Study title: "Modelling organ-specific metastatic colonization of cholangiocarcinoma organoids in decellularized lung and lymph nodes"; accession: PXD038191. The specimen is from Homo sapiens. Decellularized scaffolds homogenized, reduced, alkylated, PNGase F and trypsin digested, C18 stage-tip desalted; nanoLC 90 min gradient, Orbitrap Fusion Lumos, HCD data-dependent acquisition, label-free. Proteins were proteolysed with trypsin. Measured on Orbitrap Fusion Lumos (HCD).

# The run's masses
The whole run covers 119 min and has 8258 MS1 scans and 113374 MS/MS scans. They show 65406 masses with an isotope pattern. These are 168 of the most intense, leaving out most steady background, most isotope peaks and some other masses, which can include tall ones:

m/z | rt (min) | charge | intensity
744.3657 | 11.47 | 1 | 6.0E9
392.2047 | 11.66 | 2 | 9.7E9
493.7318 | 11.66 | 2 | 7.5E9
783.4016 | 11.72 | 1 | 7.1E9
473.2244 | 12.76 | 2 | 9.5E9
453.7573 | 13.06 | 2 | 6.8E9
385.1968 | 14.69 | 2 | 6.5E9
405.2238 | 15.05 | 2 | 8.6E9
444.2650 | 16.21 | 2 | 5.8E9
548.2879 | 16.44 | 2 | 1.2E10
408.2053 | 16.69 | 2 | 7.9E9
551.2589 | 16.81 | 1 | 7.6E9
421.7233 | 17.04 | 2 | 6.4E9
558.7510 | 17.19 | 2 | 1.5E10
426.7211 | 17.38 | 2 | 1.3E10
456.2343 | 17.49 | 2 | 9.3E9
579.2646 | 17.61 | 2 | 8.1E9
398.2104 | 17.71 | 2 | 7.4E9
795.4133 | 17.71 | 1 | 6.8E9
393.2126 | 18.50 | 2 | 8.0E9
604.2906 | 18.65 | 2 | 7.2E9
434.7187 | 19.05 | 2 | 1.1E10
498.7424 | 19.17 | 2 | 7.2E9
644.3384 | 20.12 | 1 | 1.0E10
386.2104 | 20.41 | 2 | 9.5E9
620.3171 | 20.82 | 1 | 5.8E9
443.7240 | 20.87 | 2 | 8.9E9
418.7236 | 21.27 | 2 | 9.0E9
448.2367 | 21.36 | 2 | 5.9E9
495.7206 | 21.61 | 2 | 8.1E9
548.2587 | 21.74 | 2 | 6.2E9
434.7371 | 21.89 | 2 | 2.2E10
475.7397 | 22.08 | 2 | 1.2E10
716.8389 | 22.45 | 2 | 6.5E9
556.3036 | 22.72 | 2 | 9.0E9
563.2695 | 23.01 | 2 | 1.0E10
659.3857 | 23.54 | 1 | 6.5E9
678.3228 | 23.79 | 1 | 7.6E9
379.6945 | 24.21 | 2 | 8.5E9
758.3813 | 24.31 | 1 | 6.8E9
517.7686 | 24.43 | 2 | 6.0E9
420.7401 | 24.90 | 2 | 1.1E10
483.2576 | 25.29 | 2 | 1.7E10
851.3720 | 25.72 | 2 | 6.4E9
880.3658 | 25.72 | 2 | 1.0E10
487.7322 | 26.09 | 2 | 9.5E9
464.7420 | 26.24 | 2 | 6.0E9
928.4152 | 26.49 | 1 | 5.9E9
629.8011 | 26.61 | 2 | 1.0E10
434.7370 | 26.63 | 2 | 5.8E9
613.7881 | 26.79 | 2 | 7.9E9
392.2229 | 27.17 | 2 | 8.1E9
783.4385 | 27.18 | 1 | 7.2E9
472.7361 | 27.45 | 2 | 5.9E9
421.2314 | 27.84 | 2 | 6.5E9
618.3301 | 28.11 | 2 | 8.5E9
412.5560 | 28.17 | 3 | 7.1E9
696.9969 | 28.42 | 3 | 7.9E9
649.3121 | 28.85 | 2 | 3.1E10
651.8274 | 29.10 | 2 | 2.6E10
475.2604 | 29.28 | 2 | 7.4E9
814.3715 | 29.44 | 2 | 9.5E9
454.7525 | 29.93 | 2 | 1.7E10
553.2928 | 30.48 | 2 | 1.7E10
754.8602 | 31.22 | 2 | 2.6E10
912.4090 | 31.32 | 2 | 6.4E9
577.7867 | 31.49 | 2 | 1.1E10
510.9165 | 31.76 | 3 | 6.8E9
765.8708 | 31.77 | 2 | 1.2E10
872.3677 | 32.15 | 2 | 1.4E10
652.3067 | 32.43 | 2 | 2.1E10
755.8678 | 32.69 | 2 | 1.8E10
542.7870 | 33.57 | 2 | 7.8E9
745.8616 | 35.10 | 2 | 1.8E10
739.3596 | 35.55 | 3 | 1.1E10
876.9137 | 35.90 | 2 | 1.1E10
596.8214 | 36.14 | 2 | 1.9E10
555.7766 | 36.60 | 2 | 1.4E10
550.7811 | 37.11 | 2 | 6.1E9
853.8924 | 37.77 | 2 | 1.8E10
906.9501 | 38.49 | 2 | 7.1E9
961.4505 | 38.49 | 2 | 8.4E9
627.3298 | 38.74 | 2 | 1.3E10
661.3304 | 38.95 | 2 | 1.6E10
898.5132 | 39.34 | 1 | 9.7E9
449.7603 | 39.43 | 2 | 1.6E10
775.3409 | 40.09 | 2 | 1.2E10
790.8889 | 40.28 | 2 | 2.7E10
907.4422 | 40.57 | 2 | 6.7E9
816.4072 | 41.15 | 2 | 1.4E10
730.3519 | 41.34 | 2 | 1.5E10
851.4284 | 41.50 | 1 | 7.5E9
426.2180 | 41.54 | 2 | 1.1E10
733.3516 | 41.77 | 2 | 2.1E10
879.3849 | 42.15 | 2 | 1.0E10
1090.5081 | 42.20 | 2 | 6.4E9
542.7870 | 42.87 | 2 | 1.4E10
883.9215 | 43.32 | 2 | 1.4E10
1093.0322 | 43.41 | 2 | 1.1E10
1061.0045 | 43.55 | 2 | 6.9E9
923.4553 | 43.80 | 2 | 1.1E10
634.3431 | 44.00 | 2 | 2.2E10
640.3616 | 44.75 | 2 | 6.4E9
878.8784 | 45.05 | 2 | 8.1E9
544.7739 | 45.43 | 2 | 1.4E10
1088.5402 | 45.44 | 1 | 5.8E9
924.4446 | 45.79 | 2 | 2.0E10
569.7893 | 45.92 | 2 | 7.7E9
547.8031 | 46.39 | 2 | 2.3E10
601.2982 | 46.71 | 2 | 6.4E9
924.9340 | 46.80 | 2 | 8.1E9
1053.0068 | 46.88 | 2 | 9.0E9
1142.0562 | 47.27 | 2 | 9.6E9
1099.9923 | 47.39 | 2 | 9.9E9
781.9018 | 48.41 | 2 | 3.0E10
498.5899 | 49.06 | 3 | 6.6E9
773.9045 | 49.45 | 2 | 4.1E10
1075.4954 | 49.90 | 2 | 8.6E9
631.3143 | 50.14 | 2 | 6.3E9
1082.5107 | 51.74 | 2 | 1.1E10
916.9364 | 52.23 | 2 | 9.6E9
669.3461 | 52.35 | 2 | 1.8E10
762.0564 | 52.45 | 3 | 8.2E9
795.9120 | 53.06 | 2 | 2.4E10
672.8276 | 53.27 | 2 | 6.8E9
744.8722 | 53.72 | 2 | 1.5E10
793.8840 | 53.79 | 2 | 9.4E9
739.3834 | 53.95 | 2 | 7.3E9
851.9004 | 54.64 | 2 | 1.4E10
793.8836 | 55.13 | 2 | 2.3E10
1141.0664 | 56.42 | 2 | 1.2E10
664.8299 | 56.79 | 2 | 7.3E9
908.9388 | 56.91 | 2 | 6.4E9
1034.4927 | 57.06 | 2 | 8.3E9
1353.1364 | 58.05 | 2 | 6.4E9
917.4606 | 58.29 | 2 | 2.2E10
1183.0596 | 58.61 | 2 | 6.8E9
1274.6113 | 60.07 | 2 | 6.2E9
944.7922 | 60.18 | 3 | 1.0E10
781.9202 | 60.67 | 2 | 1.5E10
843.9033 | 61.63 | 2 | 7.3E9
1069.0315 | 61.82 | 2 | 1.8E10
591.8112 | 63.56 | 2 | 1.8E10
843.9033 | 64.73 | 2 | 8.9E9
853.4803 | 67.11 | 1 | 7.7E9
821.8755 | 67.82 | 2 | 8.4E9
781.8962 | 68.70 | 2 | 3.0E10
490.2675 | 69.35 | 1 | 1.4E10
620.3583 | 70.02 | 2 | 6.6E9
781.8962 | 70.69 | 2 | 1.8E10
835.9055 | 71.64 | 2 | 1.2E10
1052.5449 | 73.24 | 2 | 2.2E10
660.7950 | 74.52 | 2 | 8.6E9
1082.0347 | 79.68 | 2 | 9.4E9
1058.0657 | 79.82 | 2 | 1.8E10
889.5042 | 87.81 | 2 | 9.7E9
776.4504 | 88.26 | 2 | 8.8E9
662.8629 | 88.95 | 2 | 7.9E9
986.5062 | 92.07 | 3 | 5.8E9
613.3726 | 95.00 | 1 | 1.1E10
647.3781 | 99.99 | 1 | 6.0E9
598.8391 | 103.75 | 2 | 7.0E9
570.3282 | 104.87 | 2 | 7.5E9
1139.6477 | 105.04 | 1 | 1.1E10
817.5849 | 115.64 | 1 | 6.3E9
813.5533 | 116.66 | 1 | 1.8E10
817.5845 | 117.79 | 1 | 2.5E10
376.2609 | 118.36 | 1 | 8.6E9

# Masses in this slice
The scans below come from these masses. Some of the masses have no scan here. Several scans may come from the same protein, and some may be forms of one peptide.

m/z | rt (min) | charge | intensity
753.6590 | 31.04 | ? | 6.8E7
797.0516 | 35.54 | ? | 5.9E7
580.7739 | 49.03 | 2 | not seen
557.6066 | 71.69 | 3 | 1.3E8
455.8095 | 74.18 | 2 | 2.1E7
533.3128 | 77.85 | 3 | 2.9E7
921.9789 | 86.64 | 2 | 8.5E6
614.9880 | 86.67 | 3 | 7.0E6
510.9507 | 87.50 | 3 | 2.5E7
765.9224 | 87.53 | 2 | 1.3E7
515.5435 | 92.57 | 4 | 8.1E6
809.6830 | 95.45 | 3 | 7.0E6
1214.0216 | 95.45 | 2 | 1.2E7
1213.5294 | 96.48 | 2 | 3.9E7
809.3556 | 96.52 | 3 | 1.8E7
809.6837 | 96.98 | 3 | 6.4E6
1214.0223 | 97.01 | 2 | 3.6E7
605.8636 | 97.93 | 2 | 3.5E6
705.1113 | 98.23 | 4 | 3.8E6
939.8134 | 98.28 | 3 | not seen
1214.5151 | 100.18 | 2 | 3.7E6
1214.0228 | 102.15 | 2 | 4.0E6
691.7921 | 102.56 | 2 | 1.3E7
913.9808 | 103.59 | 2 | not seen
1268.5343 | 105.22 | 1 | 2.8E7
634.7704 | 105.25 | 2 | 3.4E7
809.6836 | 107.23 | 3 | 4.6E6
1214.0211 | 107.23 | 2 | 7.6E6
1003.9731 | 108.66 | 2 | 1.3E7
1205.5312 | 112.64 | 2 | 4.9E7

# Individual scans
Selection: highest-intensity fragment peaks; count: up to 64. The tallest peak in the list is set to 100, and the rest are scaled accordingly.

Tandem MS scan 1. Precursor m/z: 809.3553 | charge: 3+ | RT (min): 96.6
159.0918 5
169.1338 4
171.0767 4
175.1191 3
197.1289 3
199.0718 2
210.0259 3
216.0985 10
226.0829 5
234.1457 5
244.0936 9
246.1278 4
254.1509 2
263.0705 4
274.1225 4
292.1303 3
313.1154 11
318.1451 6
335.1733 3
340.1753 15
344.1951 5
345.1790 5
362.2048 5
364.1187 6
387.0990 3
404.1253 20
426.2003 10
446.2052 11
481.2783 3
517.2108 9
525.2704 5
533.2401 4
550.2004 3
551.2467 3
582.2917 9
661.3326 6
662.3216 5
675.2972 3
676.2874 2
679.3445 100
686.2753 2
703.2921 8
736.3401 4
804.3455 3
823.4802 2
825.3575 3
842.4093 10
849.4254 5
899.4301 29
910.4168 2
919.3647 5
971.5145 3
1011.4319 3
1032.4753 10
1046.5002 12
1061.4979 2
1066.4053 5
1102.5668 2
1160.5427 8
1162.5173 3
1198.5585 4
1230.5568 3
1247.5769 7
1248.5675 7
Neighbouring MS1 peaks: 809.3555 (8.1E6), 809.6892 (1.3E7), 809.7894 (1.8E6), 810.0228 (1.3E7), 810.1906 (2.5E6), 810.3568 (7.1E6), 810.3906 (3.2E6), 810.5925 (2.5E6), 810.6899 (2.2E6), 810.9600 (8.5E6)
Ions assigned: 234.1457 (y2), 362.2048 (y3), 525.2704 (y4), 582.2917 (y5), 679.3445 (y6), 340.1753 (y6²⁺), 842.4093 (y7), 899.4301 (y8), 1046.5002 (y9), 1160.5427 (y10), 1247.5769 (y11), 244.0936 (b2), 404.1253 (b3), 517.2108 (b4), 703.2921 (b5), 804.3455 (b6), 919.3647 (b7), 1066.4053 (b8), 344.1951 (y3-H2O), 345.1790 (y3-NH3), 661.3326 (y6-H2O), 662.3216 (y6-NH3), 1230.5568 (y11-NH3), 226.0829 (b2-H2O), 387.0990 (b3-NH3), 216.0985 (a2), 675.2972 (a5), 246.1278 (int. C(cam)L-CO), 263.0705 (int. DM(ox)), 274.1225 (int. C(cam)L), 292.1303 (int. YQ), 318.1451 (int. GYP), 364.1187 (int. TDM(ox)), 446.2052 (int. PGYQ), 533.2401 (int. PGYQS), 550.2004 (int. WTDM(ox)), 159.0918 (imm. W)
Best candidate: NEC(cam)LWTDM(ox)LSNFGYPGYQSK (0.99)
Source protein: Metalloproteinase inhibitor 3 (TIMP3, P35625)

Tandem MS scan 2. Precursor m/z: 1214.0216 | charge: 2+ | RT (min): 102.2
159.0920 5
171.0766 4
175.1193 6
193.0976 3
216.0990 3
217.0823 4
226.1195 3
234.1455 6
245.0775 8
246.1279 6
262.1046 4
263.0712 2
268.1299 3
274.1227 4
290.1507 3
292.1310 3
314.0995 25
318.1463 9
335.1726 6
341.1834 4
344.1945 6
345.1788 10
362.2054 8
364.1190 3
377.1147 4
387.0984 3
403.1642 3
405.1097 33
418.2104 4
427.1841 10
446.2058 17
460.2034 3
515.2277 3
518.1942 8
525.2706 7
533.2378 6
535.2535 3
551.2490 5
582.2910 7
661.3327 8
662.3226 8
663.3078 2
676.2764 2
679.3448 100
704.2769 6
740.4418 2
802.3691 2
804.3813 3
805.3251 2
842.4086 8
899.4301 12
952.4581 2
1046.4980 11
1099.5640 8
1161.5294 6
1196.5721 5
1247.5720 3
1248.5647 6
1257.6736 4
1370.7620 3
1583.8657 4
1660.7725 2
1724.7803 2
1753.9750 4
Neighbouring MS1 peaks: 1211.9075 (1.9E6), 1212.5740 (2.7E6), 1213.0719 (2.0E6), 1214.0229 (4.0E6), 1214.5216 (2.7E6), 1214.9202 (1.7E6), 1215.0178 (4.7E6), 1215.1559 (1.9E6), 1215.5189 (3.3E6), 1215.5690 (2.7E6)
Against scan 1, this peptide measures about 0.98 Da heavier. Recurring here: scan 1's y3, y4, y5, y6, y7, y8, y9 and y11. Moved by the same mass: that scan's b2 to 245.0775, b3 to 405.1097, b4 to 518.1942, b5 to 704.2769, b6 to 805.3251.
Ions assigned: 234.1455 (y2), 362.2054 (y3), 525.2706 (y4), 582.2910 (y5), 679.3448 (y6), 842.4086 (y7), 899.4301 (y8), 1046.4980 (y9), 1247.5720 (y11), 245.0775 (b2), 405.1097 (b3), 518.1942 (b4), 704.2769 (b5), 805.3251 (b6), 344.1945 (y3-H2O), 345.1788 (y3-NH3), 661.3327 (y6-H2O), 662.3226 (y6-NH3), 387.0984 (b3-H2O), 217.0823 (a2), 377.1147 (a3), 676.2764 (a5), 216.0990 (int. QS), 246.1279 (int. C(cam)L-CO), 263.0712 (int. DM(ox)), 274.1227 (int. C(cam)L), 292.1310 (int. YQ), 318.1463 (int. GYP), 364.1190 (int. TDM(ox)), 403.1642 (int. EC(cam)L), 446.2058 (int. PGYQ), 460.2034 (int. C(cam)LW), 533.2378 (int. PGYQS), 159.0920 (imm. W)
Best candidate: N(deam)EC(cam)LWTDM(ox)LSNFGYPGYQSK (0.98)
Source protein: Metalloproteinase inhibitor 3 (TIMP3, P35625)

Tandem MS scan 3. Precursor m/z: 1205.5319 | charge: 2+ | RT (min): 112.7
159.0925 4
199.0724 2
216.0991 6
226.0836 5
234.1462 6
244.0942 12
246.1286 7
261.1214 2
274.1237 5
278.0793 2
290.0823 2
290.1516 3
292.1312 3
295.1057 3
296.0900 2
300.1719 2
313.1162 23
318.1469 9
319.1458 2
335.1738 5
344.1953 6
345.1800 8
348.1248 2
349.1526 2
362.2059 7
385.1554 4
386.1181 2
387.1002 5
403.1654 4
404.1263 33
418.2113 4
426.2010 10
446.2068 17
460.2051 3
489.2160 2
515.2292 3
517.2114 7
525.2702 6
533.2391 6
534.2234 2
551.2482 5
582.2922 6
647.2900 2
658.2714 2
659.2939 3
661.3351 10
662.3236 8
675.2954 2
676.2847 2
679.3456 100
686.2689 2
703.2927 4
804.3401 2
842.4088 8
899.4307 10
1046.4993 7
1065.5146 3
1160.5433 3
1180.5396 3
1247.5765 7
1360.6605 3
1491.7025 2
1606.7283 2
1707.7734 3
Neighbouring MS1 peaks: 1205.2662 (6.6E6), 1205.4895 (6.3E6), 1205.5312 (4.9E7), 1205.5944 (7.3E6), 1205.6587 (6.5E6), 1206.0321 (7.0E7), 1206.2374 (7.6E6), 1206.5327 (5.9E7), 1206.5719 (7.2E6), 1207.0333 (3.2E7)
Compared with scan 1, this peptide measures about 15.99 Da lighter. The peaks in common include scan 1's y4, y5, y6, y7, y8, y9, y10 and y11.
Ions assigned: 234.1462 (y2), 362.2059 (y3), 525.2702 (y4), 582.2922 (y5), 679.3456 (y6), 842.4088 (y7), 899.4307 (y8), 1046.4993 (y9), 1160.5433 (y10), 1247.5765 (y11), 1360.6605 (y12), 1491.7025 (y13), 1606.7283 (y14), 1707.7734 (y15), 244.0942 (b2), 404.1263 (b3), 517.2114 (b4), 703.2927 (b5), 804.3401 (b6), 344.1953 (y3-H2O), 345.1800 (y3-NH3), 661.3351 (y6-H2O), 662.3236 (y6-NH3), 226.0836 (b2-H2O), 386.1181 (b3-H2O), 387.1002 (b3-NH3), 686.2689 (b5-NH3), 216.0991 (a2), 489.2160 (a4), 675.2954 (a5), 246.1286 (int. C(cam)L-CO), 274.1237 (int. C(cam)L), 290.0823 (int. EC(cam)), 292.1312 (int. YQ), 300.1719 (int. LW), 318.1469 (int. GYP), 348.1248 (int. TDM), 349.1526 (int. SNF), 385.1554 (int. EC(cam)L-H2O), 403.1654 (int. EC(cam)L), 446.2068 (int. MLSN), 460.2051 (int. C(cam)LW), 533.2391 (int. PGYQS), 159.0925 (imm. W)
Best candidate: NEC(cam)LWTDMLSNFGYPGYQSK (0.99)
Source protein: Metalloproteinase inhibitor 3 (TIMP3, P35625)

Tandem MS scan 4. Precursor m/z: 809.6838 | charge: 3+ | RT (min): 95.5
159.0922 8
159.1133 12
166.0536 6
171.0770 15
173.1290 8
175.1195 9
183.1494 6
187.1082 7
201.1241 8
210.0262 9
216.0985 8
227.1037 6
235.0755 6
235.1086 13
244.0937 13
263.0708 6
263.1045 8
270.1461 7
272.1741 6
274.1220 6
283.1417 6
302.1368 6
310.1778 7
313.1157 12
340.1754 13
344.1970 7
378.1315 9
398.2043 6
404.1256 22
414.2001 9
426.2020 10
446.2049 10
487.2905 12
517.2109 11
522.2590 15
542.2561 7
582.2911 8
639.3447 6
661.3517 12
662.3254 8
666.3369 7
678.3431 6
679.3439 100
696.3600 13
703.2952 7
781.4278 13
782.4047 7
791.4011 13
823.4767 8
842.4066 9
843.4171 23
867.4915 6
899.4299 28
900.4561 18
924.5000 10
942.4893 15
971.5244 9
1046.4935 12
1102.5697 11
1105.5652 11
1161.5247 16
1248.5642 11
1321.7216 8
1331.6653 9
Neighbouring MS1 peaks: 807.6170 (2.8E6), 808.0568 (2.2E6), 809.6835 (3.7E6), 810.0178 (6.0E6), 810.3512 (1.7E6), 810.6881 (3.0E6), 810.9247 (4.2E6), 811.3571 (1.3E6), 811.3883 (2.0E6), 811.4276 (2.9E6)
Same neutral mass as scan 2, at another charge, but 7 min earlier. A modification may sit on another residue here, which would move the fragments between the two sites. Recurring here: that scan's y5, y6, y7, y8 and y9.
Ions assigned: 582.2911 (y5), 679.3439 (y6), 340.1754 (y6²⁺), 842.4066 (y7), 899.4299 (y8), 1046.4935 (y9), 1161.5247 (y10), 1248.5642 (y11), 244.0937 (b2), 404.1256 (b3), 517.2109 (b4), 703.2952 (b5), 344.1970 (y3-H2O), 216.0985 (a2), 446.2049 (int. PGYQ), 159.0922 (imm. W)
Best candidate: NEC(cam)LWTDM(ox)LSN(deam)FGYPGYQSK (0.95)
Source protein: Metalloproteinase inhibitor 3 (TIMP3, P35625)

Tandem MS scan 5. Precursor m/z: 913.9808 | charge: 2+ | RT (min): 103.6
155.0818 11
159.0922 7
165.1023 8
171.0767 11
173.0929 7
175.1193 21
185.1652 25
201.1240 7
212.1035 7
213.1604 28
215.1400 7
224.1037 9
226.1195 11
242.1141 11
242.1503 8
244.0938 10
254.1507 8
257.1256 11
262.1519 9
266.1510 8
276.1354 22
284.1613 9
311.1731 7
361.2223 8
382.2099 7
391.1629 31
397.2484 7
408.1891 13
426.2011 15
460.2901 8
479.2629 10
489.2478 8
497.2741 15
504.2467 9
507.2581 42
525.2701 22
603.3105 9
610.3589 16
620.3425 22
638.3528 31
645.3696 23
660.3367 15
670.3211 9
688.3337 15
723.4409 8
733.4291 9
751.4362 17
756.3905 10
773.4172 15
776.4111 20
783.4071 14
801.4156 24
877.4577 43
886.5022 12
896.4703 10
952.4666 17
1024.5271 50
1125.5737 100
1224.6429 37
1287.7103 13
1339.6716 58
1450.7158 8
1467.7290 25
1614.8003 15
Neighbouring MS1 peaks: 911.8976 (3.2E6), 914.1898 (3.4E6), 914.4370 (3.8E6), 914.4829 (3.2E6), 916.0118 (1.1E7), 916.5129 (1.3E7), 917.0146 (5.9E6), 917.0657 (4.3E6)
Ions assigned: 175.1193 (y1), 262.1519 (y2), 361.2223 (y3), 460.2901 (y4), 645.3696 (y6), 776.4111 (y7), 877.4577 (y8), 1024.5271 (y9), 1125.5737 (y10), 1224.6429 (y11), 1339.6716 (y12), 1467.7290 (y13), 1614.8003 (y14), 213.1604 (b2), 603.3105 (b5), 1450.7158 (y13-NH3), 185.1652 (a2), 201.1240 (int. VT), 244.0938 (int. QD), 276.1354 (int. FQ), 391.1629 (int. FQD), 504.2467 (int. LFQD)
Best candidate: VLFQDVTFTMGQVVSR (0.99)
Source protein: Tumor necrosis factor ligand superfamily member 13 (TNFSF13, O75888) (or a close relative)

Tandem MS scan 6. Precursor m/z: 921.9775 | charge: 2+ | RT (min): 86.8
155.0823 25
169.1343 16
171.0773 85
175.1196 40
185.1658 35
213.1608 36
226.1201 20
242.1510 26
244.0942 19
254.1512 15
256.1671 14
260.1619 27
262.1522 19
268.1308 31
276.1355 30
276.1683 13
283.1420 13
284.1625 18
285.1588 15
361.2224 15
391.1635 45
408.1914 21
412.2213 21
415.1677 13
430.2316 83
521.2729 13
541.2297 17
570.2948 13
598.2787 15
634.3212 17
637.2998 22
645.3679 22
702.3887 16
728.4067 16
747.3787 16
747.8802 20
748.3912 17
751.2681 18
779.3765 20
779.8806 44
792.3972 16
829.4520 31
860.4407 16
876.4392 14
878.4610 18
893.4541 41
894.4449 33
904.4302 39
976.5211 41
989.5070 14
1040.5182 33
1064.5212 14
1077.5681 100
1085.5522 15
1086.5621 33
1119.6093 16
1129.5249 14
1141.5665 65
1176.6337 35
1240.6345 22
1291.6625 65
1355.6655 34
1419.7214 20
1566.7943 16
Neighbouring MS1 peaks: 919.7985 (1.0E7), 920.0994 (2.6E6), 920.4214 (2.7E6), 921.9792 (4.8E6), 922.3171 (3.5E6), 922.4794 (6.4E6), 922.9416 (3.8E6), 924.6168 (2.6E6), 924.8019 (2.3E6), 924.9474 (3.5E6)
Compared with scan 5, the neutral mass is about 15.99 Da heavier. Recurring here: scan 5's b2, y1, y2, y3 and y6. Moved by the same mass: that scan's y7 to 792.3972, y8 to 893.4541, y9 to 1040.5182, y10 to 1141.5665, y11 to 1240.6345.
Ions assigned: 175.1196 (y1), 262.1522 (y2), 361.2224 (y3), 645.3679 (y6), 792.3972 (y7), 893.4541 (y8), 1040.5182 (y9), 1141.5665 (y10), 1240.6345 (y11), 1355.6655 (y12), 213.1608 (b2), 702.3887 (b6), 728.4067 (y7-CH4SO), 829.4520 (y8-CH4SO), 876.4392 (y8-NH3), 976.5211 (y9-CH4SO), 1077.5681 (y10-CH4SO), 1176.6337 (y11-CH4SO), 1291.6625 (y12-CH4SO), 1419.7214 (y13-CH4SO), 1566.7943 (y14-CH4SO), 185.1658 (a2), 285.1588 (int. GQV), 391.1635 (int. FQD)
Best candidate: VLFQDVTFTM(ox)GQVVSR (0.99)
Source protein: Tumor necrosis factor ligand superfamily member 13 (TNFSF13, O75888) (or a close relative)

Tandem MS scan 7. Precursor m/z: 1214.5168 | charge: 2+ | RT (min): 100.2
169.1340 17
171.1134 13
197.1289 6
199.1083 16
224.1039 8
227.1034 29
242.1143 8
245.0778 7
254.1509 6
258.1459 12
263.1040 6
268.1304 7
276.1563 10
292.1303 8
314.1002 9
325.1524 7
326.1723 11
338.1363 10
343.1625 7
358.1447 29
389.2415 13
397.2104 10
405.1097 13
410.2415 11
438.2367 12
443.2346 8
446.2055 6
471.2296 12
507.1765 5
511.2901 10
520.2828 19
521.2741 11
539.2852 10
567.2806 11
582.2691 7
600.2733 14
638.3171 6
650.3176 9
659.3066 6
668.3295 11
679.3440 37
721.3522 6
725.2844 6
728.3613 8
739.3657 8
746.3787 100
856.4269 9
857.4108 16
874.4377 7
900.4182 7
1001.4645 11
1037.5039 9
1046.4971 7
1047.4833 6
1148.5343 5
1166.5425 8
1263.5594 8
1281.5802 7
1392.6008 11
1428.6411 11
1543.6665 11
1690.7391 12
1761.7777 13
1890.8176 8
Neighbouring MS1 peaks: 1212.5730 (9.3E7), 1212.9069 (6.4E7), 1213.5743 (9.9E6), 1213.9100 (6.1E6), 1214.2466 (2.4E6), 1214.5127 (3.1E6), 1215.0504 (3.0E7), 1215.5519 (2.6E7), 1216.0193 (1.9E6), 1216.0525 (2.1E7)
Ions assigned: 679.3440 (y6), 1046.4971 (y9), 245.0778 (b2), 405.1097 (b3)
Best candidate: N(deam)EC(cam)LWTDM(ox)LSN(deam)FGYPGYQSK (0.40); alternatively N(deam)EC(cam)LWTDM(ox)LSNFGYPGYQSK with an M+1 precursor (0.10); alternatively N(deam)EC(cam)LW(ox)TDMLSN(deam)FGYPGYQSK (0.05); alternatively another sequence or form (0.45)
Source protein: Metalloproteinase inhibitor 3 (TIMP3, P35625), if the peptide is right

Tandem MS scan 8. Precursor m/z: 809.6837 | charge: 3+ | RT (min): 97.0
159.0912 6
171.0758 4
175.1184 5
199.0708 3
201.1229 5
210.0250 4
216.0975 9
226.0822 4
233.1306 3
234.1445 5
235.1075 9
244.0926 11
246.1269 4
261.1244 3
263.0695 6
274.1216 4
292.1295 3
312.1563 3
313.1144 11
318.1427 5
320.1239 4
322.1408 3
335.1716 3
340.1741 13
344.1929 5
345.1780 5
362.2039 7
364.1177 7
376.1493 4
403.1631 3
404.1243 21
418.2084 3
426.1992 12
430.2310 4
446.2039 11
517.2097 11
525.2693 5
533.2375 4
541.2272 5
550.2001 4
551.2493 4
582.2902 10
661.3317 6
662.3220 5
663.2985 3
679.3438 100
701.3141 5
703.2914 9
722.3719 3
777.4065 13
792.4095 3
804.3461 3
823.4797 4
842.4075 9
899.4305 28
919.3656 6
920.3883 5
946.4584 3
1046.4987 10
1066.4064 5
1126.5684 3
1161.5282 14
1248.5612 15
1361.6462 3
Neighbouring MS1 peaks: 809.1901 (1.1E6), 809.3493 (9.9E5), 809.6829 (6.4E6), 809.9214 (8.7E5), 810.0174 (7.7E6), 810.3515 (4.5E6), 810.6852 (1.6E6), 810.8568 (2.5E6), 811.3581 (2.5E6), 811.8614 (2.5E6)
The same precursor as scan 4. The peaks in common include that scan's y5, y6, y6²⁺, y7, y8, y9, y10 and y11.
Ions assigned: 234.1445 (y2), 362.2039 (y3), 525.2693 (y4), 582.2902 (y5), 679.3438 (y6), 340.1741 (y6²⁺), 842.4075 (y7), 899.4305 (y8), 1046.4987 (y9), 1161.5282 (y10), 1248.5612 (y11), 1361.6462 (y12), 244.0926 (b2), 404.1243 (b3), 517.2097 (b4), 703.2914 (b5), 804.3461 (b6), 919.3656 (b7), 1066.4064 (b8), 344.1929 (y3-H2O), 345.1780 (y3-NH3), 661.3317 (y6-H2O), 662.3220 (y6-NH3), 226.0822 (b2-H2O), 216.0975 (a2), 201.1229 (int. LS), 233.1306 (int. YP-CO), 246.1269 (int. C(cam)L-CO), 261.1244 (int. YP), 263.0695 (int. DM(ox)), 274.1216 (int. C(cam)L), 292.1295 (int. YQ), 320.1239 (int. N(deam)FG), 364.1177 (int. TDM(ox)), 403.1631 (int. EC(cam)L), 446.2039 (int. PGYQ), 533.2375 (int. PGYQS), 550.2001 (int. WTDM(ox)), 159.0912 (imm. W)
Best candidate: NEC(cam)LWTDM(ox)LSN(deam)FGYPGYQSK (0.99)
Source protein: Metalloproteinase inhibitor 3 (TIMP3, P35625)

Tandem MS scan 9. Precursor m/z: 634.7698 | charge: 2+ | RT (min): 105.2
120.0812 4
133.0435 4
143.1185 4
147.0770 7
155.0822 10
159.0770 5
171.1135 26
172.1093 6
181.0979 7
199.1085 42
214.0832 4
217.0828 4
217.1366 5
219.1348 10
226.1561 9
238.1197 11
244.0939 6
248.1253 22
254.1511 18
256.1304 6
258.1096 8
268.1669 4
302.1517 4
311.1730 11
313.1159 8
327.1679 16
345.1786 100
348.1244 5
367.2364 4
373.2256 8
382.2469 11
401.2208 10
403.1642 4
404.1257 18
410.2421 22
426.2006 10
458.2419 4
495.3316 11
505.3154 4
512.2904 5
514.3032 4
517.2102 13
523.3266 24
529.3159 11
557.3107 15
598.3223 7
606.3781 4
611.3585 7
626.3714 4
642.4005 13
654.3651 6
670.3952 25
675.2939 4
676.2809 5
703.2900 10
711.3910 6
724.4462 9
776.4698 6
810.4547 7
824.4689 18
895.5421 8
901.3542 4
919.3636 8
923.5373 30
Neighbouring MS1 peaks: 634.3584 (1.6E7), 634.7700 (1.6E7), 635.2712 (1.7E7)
Compared with scan 3, this peptide measures about 1141.52 Da lighter. Recurring here: scan 3's b2, b3, b4 and b5. Shifted by that mass: that scan's y12 to 219.1348 (y2 here).
Ions assigned: 219.1348 (y2), 244.0939 (b2), 404.1257 (b3), 517.2102 (b4), 703.2900 (b5), 919.3636 (b7), 901.3542 (b7-H2O), 675.2939 (a5), 133.0435 (imm. C(cam))
Best candidate: NEC(cam)LWTDMLS (0.85); alternatively another sequence or form (0.15)
Source protein: Metalloproteinase inhibitor 3 (TIMP3, P35625)

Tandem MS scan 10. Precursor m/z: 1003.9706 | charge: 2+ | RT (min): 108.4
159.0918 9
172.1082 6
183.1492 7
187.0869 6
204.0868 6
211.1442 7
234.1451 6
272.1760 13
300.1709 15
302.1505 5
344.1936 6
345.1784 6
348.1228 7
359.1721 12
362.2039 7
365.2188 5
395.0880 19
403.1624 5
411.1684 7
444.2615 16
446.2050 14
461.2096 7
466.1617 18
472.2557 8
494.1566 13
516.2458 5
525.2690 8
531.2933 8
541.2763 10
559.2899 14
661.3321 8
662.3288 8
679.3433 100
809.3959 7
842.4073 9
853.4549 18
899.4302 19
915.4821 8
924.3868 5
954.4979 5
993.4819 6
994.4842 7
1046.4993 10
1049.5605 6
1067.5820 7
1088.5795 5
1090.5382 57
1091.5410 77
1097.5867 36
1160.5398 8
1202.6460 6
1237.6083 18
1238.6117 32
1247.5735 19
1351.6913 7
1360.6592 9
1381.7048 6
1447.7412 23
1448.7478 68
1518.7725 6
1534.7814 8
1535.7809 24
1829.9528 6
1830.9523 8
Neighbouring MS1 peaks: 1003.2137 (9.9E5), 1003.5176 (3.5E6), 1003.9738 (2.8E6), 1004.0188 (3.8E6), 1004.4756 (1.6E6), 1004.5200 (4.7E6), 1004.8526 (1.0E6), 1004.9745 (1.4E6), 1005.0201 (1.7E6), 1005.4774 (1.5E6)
Relative to scan 3, the neutral mass is about 403.12 Da lighter. The peaks in common include that scan's y4, y6, y7, y8, y9, y10, y11 and y12. Shifted by that mass: scan 3's b5 to 300.1709 (b2 here).
Ions assigned: 234.1451 (y2), 362.2039 (y3), 525.2690 (y4), 679.3433 (y6), 842.4073 (y7), 899.4302 (y8), 1046.4993 (y9), 1160.5398 (y10), 1247.5735 (y11), 1360.6592 (y12), 300.1709 (b2), 516.2458 (b4), 344.1936 (y3-H2O), 345.1784 (y3-NH3), 661.3321 (y6-H2O), 272.1760 (a2), 348.1228 (int. TDM), 403.1624 (int. WTD), 446.2050 (int. MLSN), 461.2096 (int. TDML), 159.0918 (imm. W)
Best candidate: LWTDMLSNFGYPGYQSK (0.99)
Source protein: Metalloproteinase inhibitor 3 (TIMP3, P35625)

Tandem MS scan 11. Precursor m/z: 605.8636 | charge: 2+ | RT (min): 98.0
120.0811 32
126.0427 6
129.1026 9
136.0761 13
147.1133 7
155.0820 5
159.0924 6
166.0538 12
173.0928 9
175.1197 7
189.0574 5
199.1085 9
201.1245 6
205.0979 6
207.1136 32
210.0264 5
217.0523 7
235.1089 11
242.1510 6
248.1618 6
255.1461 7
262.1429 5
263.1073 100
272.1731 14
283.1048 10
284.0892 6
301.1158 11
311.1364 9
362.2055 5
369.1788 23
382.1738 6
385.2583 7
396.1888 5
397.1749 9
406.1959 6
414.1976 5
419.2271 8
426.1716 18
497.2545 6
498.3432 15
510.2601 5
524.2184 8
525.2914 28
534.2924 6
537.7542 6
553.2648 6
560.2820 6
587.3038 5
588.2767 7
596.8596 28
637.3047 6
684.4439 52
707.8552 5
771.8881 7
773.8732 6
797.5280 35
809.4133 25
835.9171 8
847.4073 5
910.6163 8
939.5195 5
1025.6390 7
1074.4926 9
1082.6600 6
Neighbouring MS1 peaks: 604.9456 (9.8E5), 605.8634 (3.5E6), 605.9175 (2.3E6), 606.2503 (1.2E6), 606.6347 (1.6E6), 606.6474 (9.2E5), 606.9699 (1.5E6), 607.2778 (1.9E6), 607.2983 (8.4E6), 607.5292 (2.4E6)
Ions assigned: 175.1197 (y1), 272.1731 (y2), 385.2583 (y3), 498.3432 (y4), 684.4439 (y6), 797.5280 (y7), 910.6163 (y8), 1025.6390 (y9), 1082.6600 (y10), 301.1158 (b3), 414.1976 (b4), 255.1461 (y2-NH3), 283.1048 (b3-H2O), 284.0892 (b3-NH3), 396.1888 (b4-H2O), 397.1749 (b4-NH3), 510.2601 (b5-NH3), 596.8596 (p-H2O²⁺)
Best candidate: QGDILSVIIPR (0.99)
Source protein: Tumor necrosis factor ligand superfamily member 13 (TNFSF13, O75888) (or a close relative)

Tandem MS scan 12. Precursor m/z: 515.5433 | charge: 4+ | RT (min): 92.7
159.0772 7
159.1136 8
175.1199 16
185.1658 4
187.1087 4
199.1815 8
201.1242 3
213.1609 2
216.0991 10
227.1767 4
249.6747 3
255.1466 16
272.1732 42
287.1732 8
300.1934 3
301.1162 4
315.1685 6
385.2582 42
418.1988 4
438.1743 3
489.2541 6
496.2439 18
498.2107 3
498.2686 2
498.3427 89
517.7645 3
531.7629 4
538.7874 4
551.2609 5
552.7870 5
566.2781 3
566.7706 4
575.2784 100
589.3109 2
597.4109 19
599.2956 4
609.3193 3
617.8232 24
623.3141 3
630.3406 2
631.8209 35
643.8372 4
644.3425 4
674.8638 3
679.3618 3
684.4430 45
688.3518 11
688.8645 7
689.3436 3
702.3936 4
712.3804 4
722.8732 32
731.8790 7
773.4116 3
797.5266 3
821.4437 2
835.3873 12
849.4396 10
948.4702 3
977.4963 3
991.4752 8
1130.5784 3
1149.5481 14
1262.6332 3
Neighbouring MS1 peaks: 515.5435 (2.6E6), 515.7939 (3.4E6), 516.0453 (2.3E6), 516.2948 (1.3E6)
Against scan 11, the neutral mass is about 848.43 Da heavier. Recurring here: scan 11's y1, y2, y3, y4, y6 and y7. Shifted by that mass: that scan's b3 to 1149.5481 (b11 here), b4 to 1262.6332 (b12 here).
Ions assigned: 175.1199 (y1), 272.1732 (y2), 385.2582 (y3), 498.3427 (y4), 249.6747 (y4²⁺), 597.4109 (y5), 684.4430 (y6), 797.5266 (y7), 159.0772 (b2), 216.0991 (b3), 315.1685 (b4), 599.2956 (b6), 712.3804 (b7), 849.4396 (b8), 977.4963 (b9), 489.2541 (b9²⁺), 517.7645 (b10²⁺), 1149.5481 (b11), 575.2784 (b11²⁺), 1262.6332 (b12), 631.8209 (b12²⁺), 731.8790 (b14²⁺), 255.1466 (y2-NH3), 566.2781 (b11-H2O²⁺), 566.7706 (b11-NH3²⁺), 679.3618 (b13-H2O²⁺), 722.8732 (b14-H2O²⁺), 287.1732 (a4), 821.4437 (a8), 159.1136 (int. SV-CO), 185.1658 (int. VI-CO), 187.1087 (int. SV), 199.1815 (int. IL-CO), 201.1242 (int. LS), 213.1609 (int. VI), 227.1767 (int. IL), 300.1934 (int. LSV), 301.1162 (int. QGD), 438.1743 (int. HQGD)
Best candidate: SAGVFHLHQGDILSVIIPR (0.99)
Source protein: Tumor necrosis factor ligand superfamily member 13 (TNFSF13, O75888) (or a close relative)

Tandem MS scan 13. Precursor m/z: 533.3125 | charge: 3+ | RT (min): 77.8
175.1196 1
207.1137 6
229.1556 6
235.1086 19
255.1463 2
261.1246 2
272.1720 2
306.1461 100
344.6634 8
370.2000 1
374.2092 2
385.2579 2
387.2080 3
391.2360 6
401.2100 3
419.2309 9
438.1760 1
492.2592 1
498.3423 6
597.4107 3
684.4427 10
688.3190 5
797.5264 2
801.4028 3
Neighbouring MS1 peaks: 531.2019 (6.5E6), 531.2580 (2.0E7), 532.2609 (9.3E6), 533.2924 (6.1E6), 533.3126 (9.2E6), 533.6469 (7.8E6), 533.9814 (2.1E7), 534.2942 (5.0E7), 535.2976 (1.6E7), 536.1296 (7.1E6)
Compared with scan 11, this peptide measures about 387.20 Da heavier. The peaks in common include scan 11's y1, y2, y3, y4, y6 and y7. Shifted by that mass: scan 11's b3 to 688.3190 (b6 here), b4 to 801.4028 (b7 here).
Ions assigned: 175.1196 (y1), 272.1720 (y2), 385.2579 (y3), 498.3423 (y4), 597.4107 (y5), 684.4427 (y6), 797.5264 (y7), 688.3190 (b6), 344.6634 (b6²⁺), 801.4028 (b7), 401.2100 (b7²⁺), 255.1463 (y2-NH3), 370.2000 (b3-H2O), 492.2592 (b9-H2O²⁺), 438.1760 (int. HQGD)
Best candidate: HLHQGDILSVIIPR (0.99)
Source protein: Tumor necrosis factor ligand superfamily member 13 (TNFSF13, O75888) (or a close relative)

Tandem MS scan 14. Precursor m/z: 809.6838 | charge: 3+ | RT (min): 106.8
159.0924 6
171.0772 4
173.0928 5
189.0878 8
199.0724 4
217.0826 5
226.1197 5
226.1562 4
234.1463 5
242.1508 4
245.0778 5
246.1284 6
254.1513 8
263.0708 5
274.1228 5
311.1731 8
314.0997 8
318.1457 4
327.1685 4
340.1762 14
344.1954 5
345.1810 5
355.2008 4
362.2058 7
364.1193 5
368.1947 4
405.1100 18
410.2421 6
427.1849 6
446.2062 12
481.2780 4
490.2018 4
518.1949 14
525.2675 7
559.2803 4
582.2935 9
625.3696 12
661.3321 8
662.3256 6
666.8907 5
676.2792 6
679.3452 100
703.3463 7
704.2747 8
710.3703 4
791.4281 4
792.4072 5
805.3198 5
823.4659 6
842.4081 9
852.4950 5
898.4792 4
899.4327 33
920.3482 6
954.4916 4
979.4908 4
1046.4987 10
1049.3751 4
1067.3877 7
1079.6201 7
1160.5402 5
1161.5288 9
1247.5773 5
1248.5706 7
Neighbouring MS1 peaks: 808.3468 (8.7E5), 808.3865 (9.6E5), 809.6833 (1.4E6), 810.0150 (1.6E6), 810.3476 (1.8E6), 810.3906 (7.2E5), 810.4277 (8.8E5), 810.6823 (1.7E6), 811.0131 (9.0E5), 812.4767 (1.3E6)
Same precursor as scan 4, but 11 min later. A modification may sit on another residue here, which would move the fragments between the two sites. The peaks in common include that scan's y5, y6, y6²⁺, y7, y8 and y9.
Ions assigned: 234.1463 (y2), 362.2058 (y3), 525.2675 (y4), 582.2935 (y5), 679.3452 (y6), 340.1762 (y6²⁺), 842.4081 (y7), 899.4327 (y8), 1046.4987 (y9), 1160.5402 (y10), 1247.5773 (y11), 245.0778 (b2), 405.1100 (b3), 518.1949 (b4), 704.2747 (b5), 805.3198 (b6), 920.3482 (b7), 1067.3877 (b8), 344.1954 (y3-H2O), 345.1810 (y3-NH3), 173.0928 (y3-NH3²⁺), 661.3321 (y6-H2O), 1049.3751 (b8-H2O), 217.0826 (a2), 490.2018 (a4), 676.2792 (a5), 246.1284 (int. C(cam)L-CO), 263.0708 (int. DM(ox)), 274.1228 (int. C(cam)L), 318.1457 (int. GYP), 364.1193 (int. TDM(ox)), 446.2062 (int. PGYQ), 159.0924 (imm. W), 1248.5706 (y11 isotope)
Best candidate: N(deam)EC(cam)LWTDM(ox)LSNFGYPGYQSK (0.98)
Source protein: Metalloproteinase inhibitor 3 (TIMP3, P35625)

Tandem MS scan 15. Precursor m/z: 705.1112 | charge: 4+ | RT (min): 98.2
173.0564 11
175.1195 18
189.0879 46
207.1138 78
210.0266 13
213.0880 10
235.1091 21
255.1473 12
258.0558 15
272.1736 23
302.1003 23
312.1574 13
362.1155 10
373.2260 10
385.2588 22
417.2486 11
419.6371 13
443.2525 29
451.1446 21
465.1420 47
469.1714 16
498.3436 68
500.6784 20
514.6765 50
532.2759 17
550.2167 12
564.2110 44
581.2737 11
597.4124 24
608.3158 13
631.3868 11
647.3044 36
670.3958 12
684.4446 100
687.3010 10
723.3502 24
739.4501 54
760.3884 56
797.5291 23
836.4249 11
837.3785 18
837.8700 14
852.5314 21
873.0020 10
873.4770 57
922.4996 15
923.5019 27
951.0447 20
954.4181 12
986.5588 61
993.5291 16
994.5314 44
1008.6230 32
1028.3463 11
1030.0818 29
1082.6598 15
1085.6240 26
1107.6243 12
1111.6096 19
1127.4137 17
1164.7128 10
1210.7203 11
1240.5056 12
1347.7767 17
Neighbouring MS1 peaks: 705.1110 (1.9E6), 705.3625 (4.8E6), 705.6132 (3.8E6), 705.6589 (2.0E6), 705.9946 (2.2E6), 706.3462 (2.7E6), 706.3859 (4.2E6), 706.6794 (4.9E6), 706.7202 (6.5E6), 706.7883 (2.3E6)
Relative to scan 12, this peptide measures about 758.27 Da heavier. The peaks in common include scan 12's y1, y2, y3, y4, y5, y6 and y7. Moved by the same mass, divided by the ion's charge: that scan's b11²⁺ to 954.4181 (b17²⁺ here).
Ions assigned: 175.1195 (y1), 272.1736 (y2), 385.2588 (y3), 498.3436 (y4), 597.4124 (y5), 684.4446 (y6), 797.5291 (y7), 1082.6598 (y10), 1210.7203 (y11), 1347.7767 (y12), 873.0020 (y15²⁺), 951.0447 (y17²⁺), 986.5588 (y18²⁺), 1030.0818 (y19²⁺), 1111.6096 (y20²⁺), 235.1091 (b2), 954.4181 (b17²⁺), 255.1473 (y2-NH3), 1008.6230 (y9-NH3), 207.1138 (a2), 362.1155 (int. NSC(cam))
Best candidate: AYNSC(cam)YSAGVFHLHQGDILSVIIPR (0.99)
Source protein: Tumor necrosis factor ligand superfamily member 13 (TNFSF13, O75888) (or a close relative)

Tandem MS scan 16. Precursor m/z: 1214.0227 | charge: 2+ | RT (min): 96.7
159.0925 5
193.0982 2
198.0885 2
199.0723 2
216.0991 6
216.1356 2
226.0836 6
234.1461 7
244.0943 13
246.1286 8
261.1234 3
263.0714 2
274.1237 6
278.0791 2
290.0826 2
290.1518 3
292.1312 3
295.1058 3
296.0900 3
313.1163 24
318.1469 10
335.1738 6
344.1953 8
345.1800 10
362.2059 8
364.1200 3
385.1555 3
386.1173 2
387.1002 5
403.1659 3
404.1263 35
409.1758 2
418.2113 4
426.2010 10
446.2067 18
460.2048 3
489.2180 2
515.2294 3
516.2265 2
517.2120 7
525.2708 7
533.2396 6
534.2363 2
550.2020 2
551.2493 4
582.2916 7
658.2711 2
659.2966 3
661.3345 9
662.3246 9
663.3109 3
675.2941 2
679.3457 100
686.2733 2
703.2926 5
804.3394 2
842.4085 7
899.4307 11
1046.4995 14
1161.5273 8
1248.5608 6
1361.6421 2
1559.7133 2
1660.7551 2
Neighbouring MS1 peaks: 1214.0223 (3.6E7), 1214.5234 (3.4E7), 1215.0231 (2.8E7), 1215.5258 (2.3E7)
Same neutral mass as scan 4, in a different charge state. Shared peaks include that scan's b5, y5, y6, y7, y8, y9, y10 and y11.
Ions assigned: 234.1461 (y2), 362.2059 (y3), 525.2708 (y4), 582.2916 (y5), 679.3457 (y6), 842.4085 (y7), 899.4307 (y8), 1046.4995 (y9), 1161.5273 (y10), 1248.5608 (y11), 1361.6421 (y12), 244.0943 (b2), 404.1263 (b3), 517.2120 (b4), 703.2926 (b5), 804.3394 (b6), 216.1356 (y2-H2O), 344.1953 (y3-H2O), 345.1800 (y3-NH3), 661.3345 (y6-H2O), 662.3246 (y6-NH3), 1559.7133 (y14-CH4SO), 1660.7551 (y15-CH4SO), 226.0836 (b2-H2O), 386.1173 (b3-H2O), 387.1002 (b3-NH3), 216.0991 (a2), 489.2180 (a4), 675.2941 (a5), 246.1286 (int. C(cam)L-CO), 261.1234 (int. YP), 263.0714 (int. DM(ox)), 274.1237 (int. C(cam)L), 290.0826 (int. EC(cam)), 292.1312 (int. YQ), 318.1469 (int. GYP), 364.1200 (int. TDM(ox)), 385.1555 (int. EC(cam)L-H2O), 403.1659 (int. EC(cam)L), 446.2067 (int. PGYQ), 460.2048 (int. C(cam)LW), 533.2396 (int. PGYQS), 550.2020 (int. WTDM(ox)), 159.0925 (imm. W)
Best candidate: NEC(cam)LWTDM(ox)LSN(deam)FGYPGYQSK (0.99)
Source protein: Metalloproteinase inhibitor 3 (TIMP3, P35625)

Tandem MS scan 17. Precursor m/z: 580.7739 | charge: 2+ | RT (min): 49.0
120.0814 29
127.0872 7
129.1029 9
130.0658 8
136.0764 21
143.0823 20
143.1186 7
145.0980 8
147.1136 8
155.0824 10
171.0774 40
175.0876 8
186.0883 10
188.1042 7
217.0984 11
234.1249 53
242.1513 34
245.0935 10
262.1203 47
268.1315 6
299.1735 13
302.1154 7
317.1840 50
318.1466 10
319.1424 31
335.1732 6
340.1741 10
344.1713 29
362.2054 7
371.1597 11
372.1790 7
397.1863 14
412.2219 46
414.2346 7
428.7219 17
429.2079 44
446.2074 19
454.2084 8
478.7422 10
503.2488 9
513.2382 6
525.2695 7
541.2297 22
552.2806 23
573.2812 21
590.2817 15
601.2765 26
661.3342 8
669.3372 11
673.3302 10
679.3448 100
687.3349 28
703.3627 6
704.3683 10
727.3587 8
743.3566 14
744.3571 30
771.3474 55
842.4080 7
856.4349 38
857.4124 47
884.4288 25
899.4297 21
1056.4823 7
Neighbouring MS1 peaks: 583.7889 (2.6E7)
Compared with scan 10, this peptide measures about 846.39 Da lighter. Recurring here: scan 10's y3, y4, y6, y7 and y8.
Ions assigned: 147.1136 (y1), 362.2054 (y3), 525.2695 (y4), 679.3448 (y6), 340.1741 (y6²⁺), 842.4080 (y7), 899.4297 (y8), 262.1203 (b2), 319.1424 (b3), 129.1029 (y1-H2O), 661.3342 (y6-H2O), 245.0935 (b2-NH3), 302.1154 (b3-NH3), 234.1249 (a2), 318.1466 (int. GYP), 446.2074 (int. PGYQ), 120.0814 (imm. F), 136.0764 (imm. Y)
Best candidate: NFGYPGYQSK (0.99)
Source protein: Metalloproteinase inhibitor 3 (TIMP3, P35625)

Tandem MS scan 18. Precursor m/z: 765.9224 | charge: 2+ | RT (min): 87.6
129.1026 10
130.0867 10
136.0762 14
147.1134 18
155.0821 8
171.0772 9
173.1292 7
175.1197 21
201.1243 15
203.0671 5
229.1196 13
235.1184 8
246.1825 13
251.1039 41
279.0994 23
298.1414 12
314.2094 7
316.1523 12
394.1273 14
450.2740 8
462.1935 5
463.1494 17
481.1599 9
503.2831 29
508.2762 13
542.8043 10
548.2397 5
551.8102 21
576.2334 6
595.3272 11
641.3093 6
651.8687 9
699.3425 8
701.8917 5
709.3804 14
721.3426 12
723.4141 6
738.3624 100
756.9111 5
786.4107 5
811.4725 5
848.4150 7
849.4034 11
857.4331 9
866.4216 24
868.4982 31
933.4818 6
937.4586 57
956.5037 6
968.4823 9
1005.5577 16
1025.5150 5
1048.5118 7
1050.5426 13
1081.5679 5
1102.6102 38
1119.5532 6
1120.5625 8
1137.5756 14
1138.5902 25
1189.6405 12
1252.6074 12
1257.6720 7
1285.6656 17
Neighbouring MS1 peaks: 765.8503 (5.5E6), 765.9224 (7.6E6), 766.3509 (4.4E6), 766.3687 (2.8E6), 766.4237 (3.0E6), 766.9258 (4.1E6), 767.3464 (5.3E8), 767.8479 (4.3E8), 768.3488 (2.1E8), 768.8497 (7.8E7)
Ions assigned: 147.1134 (y1), 246.1825 (y2), 450.2740 (y4), 811.4725 (y7), 868.4982 (y8), 1005.5577 (y9), 503.2831 (y9²⁺), 1102.6102 (y10), 551.8102 (y10²⁺), 1189.6405 (y11), 595.3272 (y11²⁺), 651.8687 (y12²⁺), 709.3804 (y13²⁺), 229.1196 (b2), 968.4823 (b9), 1081.5679 (b10), 1138.5902 (b11), 1285.6656 (b12), 129.1026 (y1-H2O), 130.0867 (y1-NH3), 542.8043 (y10-H2O²⁺), 508.2762 (b5-H2O), 201.1243 (a2), 314.2094 (a3), 1257.6720 (a12), 756.9111 (p-H2O²⁺), 298.1414 (int. N(deam)LS-H2O), 316.1523 (int. N(deam)LS)
Best candidate: LN(deam)LSPHGTFLGFVK (0.99)
Source protein: Tumor necrosis factor ligand superfamily member 13 (TNFSF13, O75888) (or a close relative)

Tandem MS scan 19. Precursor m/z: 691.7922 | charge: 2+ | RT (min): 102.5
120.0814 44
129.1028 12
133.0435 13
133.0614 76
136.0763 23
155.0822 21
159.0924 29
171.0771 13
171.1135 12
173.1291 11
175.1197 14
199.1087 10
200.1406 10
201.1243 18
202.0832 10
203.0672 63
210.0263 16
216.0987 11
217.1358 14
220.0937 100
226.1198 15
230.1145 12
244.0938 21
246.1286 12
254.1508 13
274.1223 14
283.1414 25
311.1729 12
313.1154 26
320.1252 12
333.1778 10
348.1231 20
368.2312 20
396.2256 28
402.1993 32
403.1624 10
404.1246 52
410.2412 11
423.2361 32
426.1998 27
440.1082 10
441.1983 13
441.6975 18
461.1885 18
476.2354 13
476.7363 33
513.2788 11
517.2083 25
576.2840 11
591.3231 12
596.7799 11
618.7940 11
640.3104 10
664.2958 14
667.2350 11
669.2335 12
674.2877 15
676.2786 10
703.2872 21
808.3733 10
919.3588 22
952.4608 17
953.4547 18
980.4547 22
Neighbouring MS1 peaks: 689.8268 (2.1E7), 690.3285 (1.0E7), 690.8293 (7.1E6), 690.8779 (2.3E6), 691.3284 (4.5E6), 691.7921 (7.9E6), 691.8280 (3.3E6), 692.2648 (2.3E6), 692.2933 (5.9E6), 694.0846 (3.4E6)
Relative to scan 9, this peptide measures about 114.04 Da heavier. The peaks in common include scan 9's b2, b3, b4, b5 and b7. Moved by the same mass: that scan's y2 to 333.1778 (y3 here).
Ions assigned: 133.0614 (y1), 220.0937 (y2), 333.1778 (y3), 244.0938 (b2), 404.1246 (b3), 517.2083 (b4), 703.2872 (b5), 919.3588 (b7), 202.0832 (y2-H2O), 203.0672 (y2-NH3), 216.0987 (a2), 348.1231 (int. TDM), 403.1624 (int. EC(cam)L), 133.0435 (imm. C(cam)), 159.0924 (imm. W)
Best candidate: NEC(cam)LWTDMLSN (0.99)
Source protein: Metalloproteinase inhibitor 3 (TIMP3, P35625)

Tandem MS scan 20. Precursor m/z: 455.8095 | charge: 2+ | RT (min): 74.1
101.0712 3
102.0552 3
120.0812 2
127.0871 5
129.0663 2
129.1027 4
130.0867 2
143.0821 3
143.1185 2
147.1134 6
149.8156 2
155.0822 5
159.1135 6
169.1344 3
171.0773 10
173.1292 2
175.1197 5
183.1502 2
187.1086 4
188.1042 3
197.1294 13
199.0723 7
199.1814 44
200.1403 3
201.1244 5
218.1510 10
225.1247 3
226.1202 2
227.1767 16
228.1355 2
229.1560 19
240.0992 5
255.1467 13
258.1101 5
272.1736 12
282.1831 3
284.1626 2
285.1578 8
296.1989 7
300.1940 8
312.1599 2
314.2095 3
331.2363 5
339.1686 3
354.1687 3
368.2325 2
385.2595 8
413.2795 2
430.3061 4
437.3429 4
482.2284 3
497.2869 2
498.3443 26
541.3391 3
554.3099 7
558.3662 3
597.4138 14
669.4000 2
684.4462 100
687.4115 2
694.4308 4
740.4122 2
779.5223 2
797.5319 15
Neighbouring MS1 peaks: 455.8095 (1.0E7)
Against scan 11, this peptide measures about 300.11 Da lighter. The peaks in common include scan 11's y1, y2, y3, y4, y6 and y7.
Ions assigned: 175.1197 (y1), 272.1736 (y2), 385.2595 (y3), 498.3443 (y4), 597.4138 (y5), 684.4462 (y6), 797.5319 (y7), 227.1767 (b2), 314.2095 (b3), 413.2795 (b4), 255.1467 (y2-NH3), 368.2325 (y3-NH3), 779.5223 (y7-H2O), 296.1989 (b3-H2O), 199.1814 (a2), 159.1135 (int. SV-CO), 173.1292 (int. LS-CO), 187.1086 (int. SV), 201.1244 (int. LS), 282.1831 (int. LSV-H2O), 300.1940 (int. LSV)
Best candidate: ILSVIIPR (0.99)
Source protein: Tumor necrosis factor ligand superfamily member 13 (TNFSF13, O75888) (or a close relative)

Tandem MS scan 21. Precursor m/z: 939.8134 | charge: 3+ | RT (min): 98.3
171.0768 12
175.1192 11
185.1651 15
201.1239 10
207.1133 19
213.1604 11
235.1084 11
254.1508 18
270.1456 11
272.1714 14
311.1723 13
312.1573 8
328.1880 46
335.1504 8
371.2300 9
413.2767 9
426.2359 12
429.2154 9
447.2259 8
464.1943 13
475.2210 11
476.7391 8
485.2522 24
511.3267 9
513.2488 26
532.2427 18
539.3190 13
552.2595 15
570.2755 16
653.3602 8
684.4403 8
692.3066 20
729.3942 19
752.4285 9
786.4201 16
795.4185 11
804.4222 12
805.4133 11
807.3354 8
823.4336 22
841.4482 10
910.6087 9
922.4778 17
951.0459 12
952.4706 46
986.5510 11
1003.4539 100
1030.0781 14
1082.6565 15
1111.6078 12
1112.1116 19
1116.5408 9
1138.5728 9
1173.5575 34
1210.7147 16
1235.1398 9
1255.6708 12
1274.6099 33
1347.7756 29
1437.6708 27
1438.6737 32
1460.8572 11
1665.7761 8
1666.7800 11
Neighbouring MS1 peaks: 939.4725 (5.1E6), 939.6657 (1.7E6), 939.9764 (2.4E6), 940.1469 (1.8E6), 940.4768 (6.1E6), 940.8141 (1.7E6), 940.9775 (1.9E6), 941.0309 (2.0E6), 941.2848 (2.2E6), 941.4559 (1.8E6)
Same neutral mass as scan 15, in a different charge state and at about the same time. The peaks in common include that scan's y6, y10, y11, y12, y17²⁺, y18²⁺, y19²⁺ and y20²⁺.
Ions assigned: 175.1192 (y1), 272.1714 (y2), 684.4403 (y6), 910.6087 (y8), 1082.6565 (y10), 1210.7147 (y11), 1347.7756 (y12), 1460.8572 (y13), 951.0459 (y17²⁺), 986.5510 (y18²⁺), 1030.0781 (y19²⁺), 1111.6078 (y20²⁺), 1235.1398 (y22²⁺), 235.1084 (b2), 207.1133 (a2), 1112.1116 (y20²⁺ isotope)
Best candidate: AYNSC(cam)YSAGVFHLHQGDILSVIIPR (0.99)
Source protein: Tumor necrosis factor ligand superfamily member 13 (TNFSF13, O75888) (or a close relative)

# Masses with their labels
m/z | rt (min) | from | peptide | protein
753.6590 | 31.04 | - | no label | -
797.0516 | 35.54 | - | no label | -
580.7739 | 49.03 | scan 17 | NFGYPGYQSK | TIMP3
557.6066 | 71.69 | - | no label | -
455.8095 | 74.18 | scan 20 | ILSVIIPR | TNFSF13 (or a close relative)
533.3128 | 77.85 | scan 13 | HLHQGDILSVIIPR | TNFSF13 (or a close relative)
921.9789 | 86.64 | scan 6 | VLFQDVTFTM(ox)GQVVSR | TNFSF13 (or a close relative)
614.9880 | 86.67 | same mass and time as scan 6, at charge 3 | VLFQDVTFTM(ox)GQVVSR | TNFSF13 (or a close relative)
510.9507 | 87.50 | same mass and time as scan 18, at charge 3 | LN(deam)LSPHGTFLGFVK | TNFSF13 (or a close relative)
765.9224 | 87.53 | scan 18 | LN(deam)LSPHGTFLGFVK | TNFSF13 (or a close relative)
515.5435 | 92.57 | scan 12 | SAGVFHLHQGDILSVIIPR | TNFSF13 (or a close relative)
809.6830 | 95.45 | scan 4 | NEC(cam)LWTDM(ox)LSN(deam)FGYPGYQSK | TIMP3
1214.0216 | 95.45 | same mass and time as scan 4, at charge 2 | NEC(cam)LWTDM(ox)LSN(deam)FGYPGYQSK | TIMP3
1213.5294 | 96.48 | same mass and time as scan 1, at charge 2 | NEC(cam)LWTDM(ox)LSNFGYPGYQSK | TIMP3
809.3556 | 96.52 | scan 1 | NEC(cam)LWTDM(ox)LSNFGYPGYQSK | TIMP3
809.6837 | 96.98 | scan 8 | NEC(cam)LWTDM(ox)LSN(deam)FGYPGYQSK | TIMP3
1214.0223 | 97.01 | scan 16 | NEC(cam)LWTDM(ox)LSN(deam)FGYPGYQSK | TIMP3
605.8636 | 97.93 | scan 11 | QGDILSVIIPR | TNFSF13 (or a close relative)
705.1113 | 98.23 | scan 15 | AYNSC(cam)YSAGVFHLHQGDILSVIIPR | TNFSF13 (or a close relative)
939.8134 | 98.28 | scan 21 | AYNSC(cam)YSAGVFHLHQGDILSVIIPR | TNFSF13 (or a close relative)
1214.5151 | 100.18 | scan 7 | N(deam)EC(cam)LWTDM(ox)LSN(deam)FGYPGYQSK (only a guess) | TIMP3, if the peptide is right
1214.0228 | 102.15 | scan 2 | N(deam)EC(cam)LWTDM(ox)LSNFGYPGYQSK | TIMP3
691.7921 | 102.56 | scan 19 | NEC(cam)LWTDMLSN | TIMP3
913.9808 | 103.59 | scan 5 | VLFQDVTFTMGQVVSR | TNFSF13 (or a close relative)
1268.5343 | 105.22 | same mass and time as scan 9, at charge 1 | NEC(cam)LWTDMLS | TIMP3
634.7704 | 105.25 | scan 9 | NEC(cam)LWTDMLS | TIMP3
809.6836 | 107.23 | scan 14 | N(deam)EC(cam)LWTDM(ox)LSNFGYPGYQSK | TIMP3
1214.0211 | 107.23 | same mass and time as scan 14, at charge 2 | N(deam)EC(cam)LWTDM(ox)LSNFGYPGYQSK | TIMP3
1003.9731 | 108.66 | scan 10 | LWTDMLSNFGYPGYQSK | TIMP3
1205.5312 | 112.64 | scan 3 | NEC(cam)LWTDMLSNFGYPGYQSK | TIMP3

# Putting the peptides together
- Scans 1, 2, 3, 4, 8, 9, 10, 14, 16, 17 and 19: 5 peptides of Metalloproteinase inhibitor 3 (TIMP3, P35625). These scans cover residues 161-180 of its 211 residues. Scan 7 may belong here too.
- Scans 5, 6, 11, 12, 13, 15, 18, 20 and 21: 7 peptides of Tumor necrosis factor ligand superfamily member 13 (TNFSF13, O75888). These scans cover residues 169-184, 207-231 and 236-249 of its 250 residues. Each could also come from a close relative.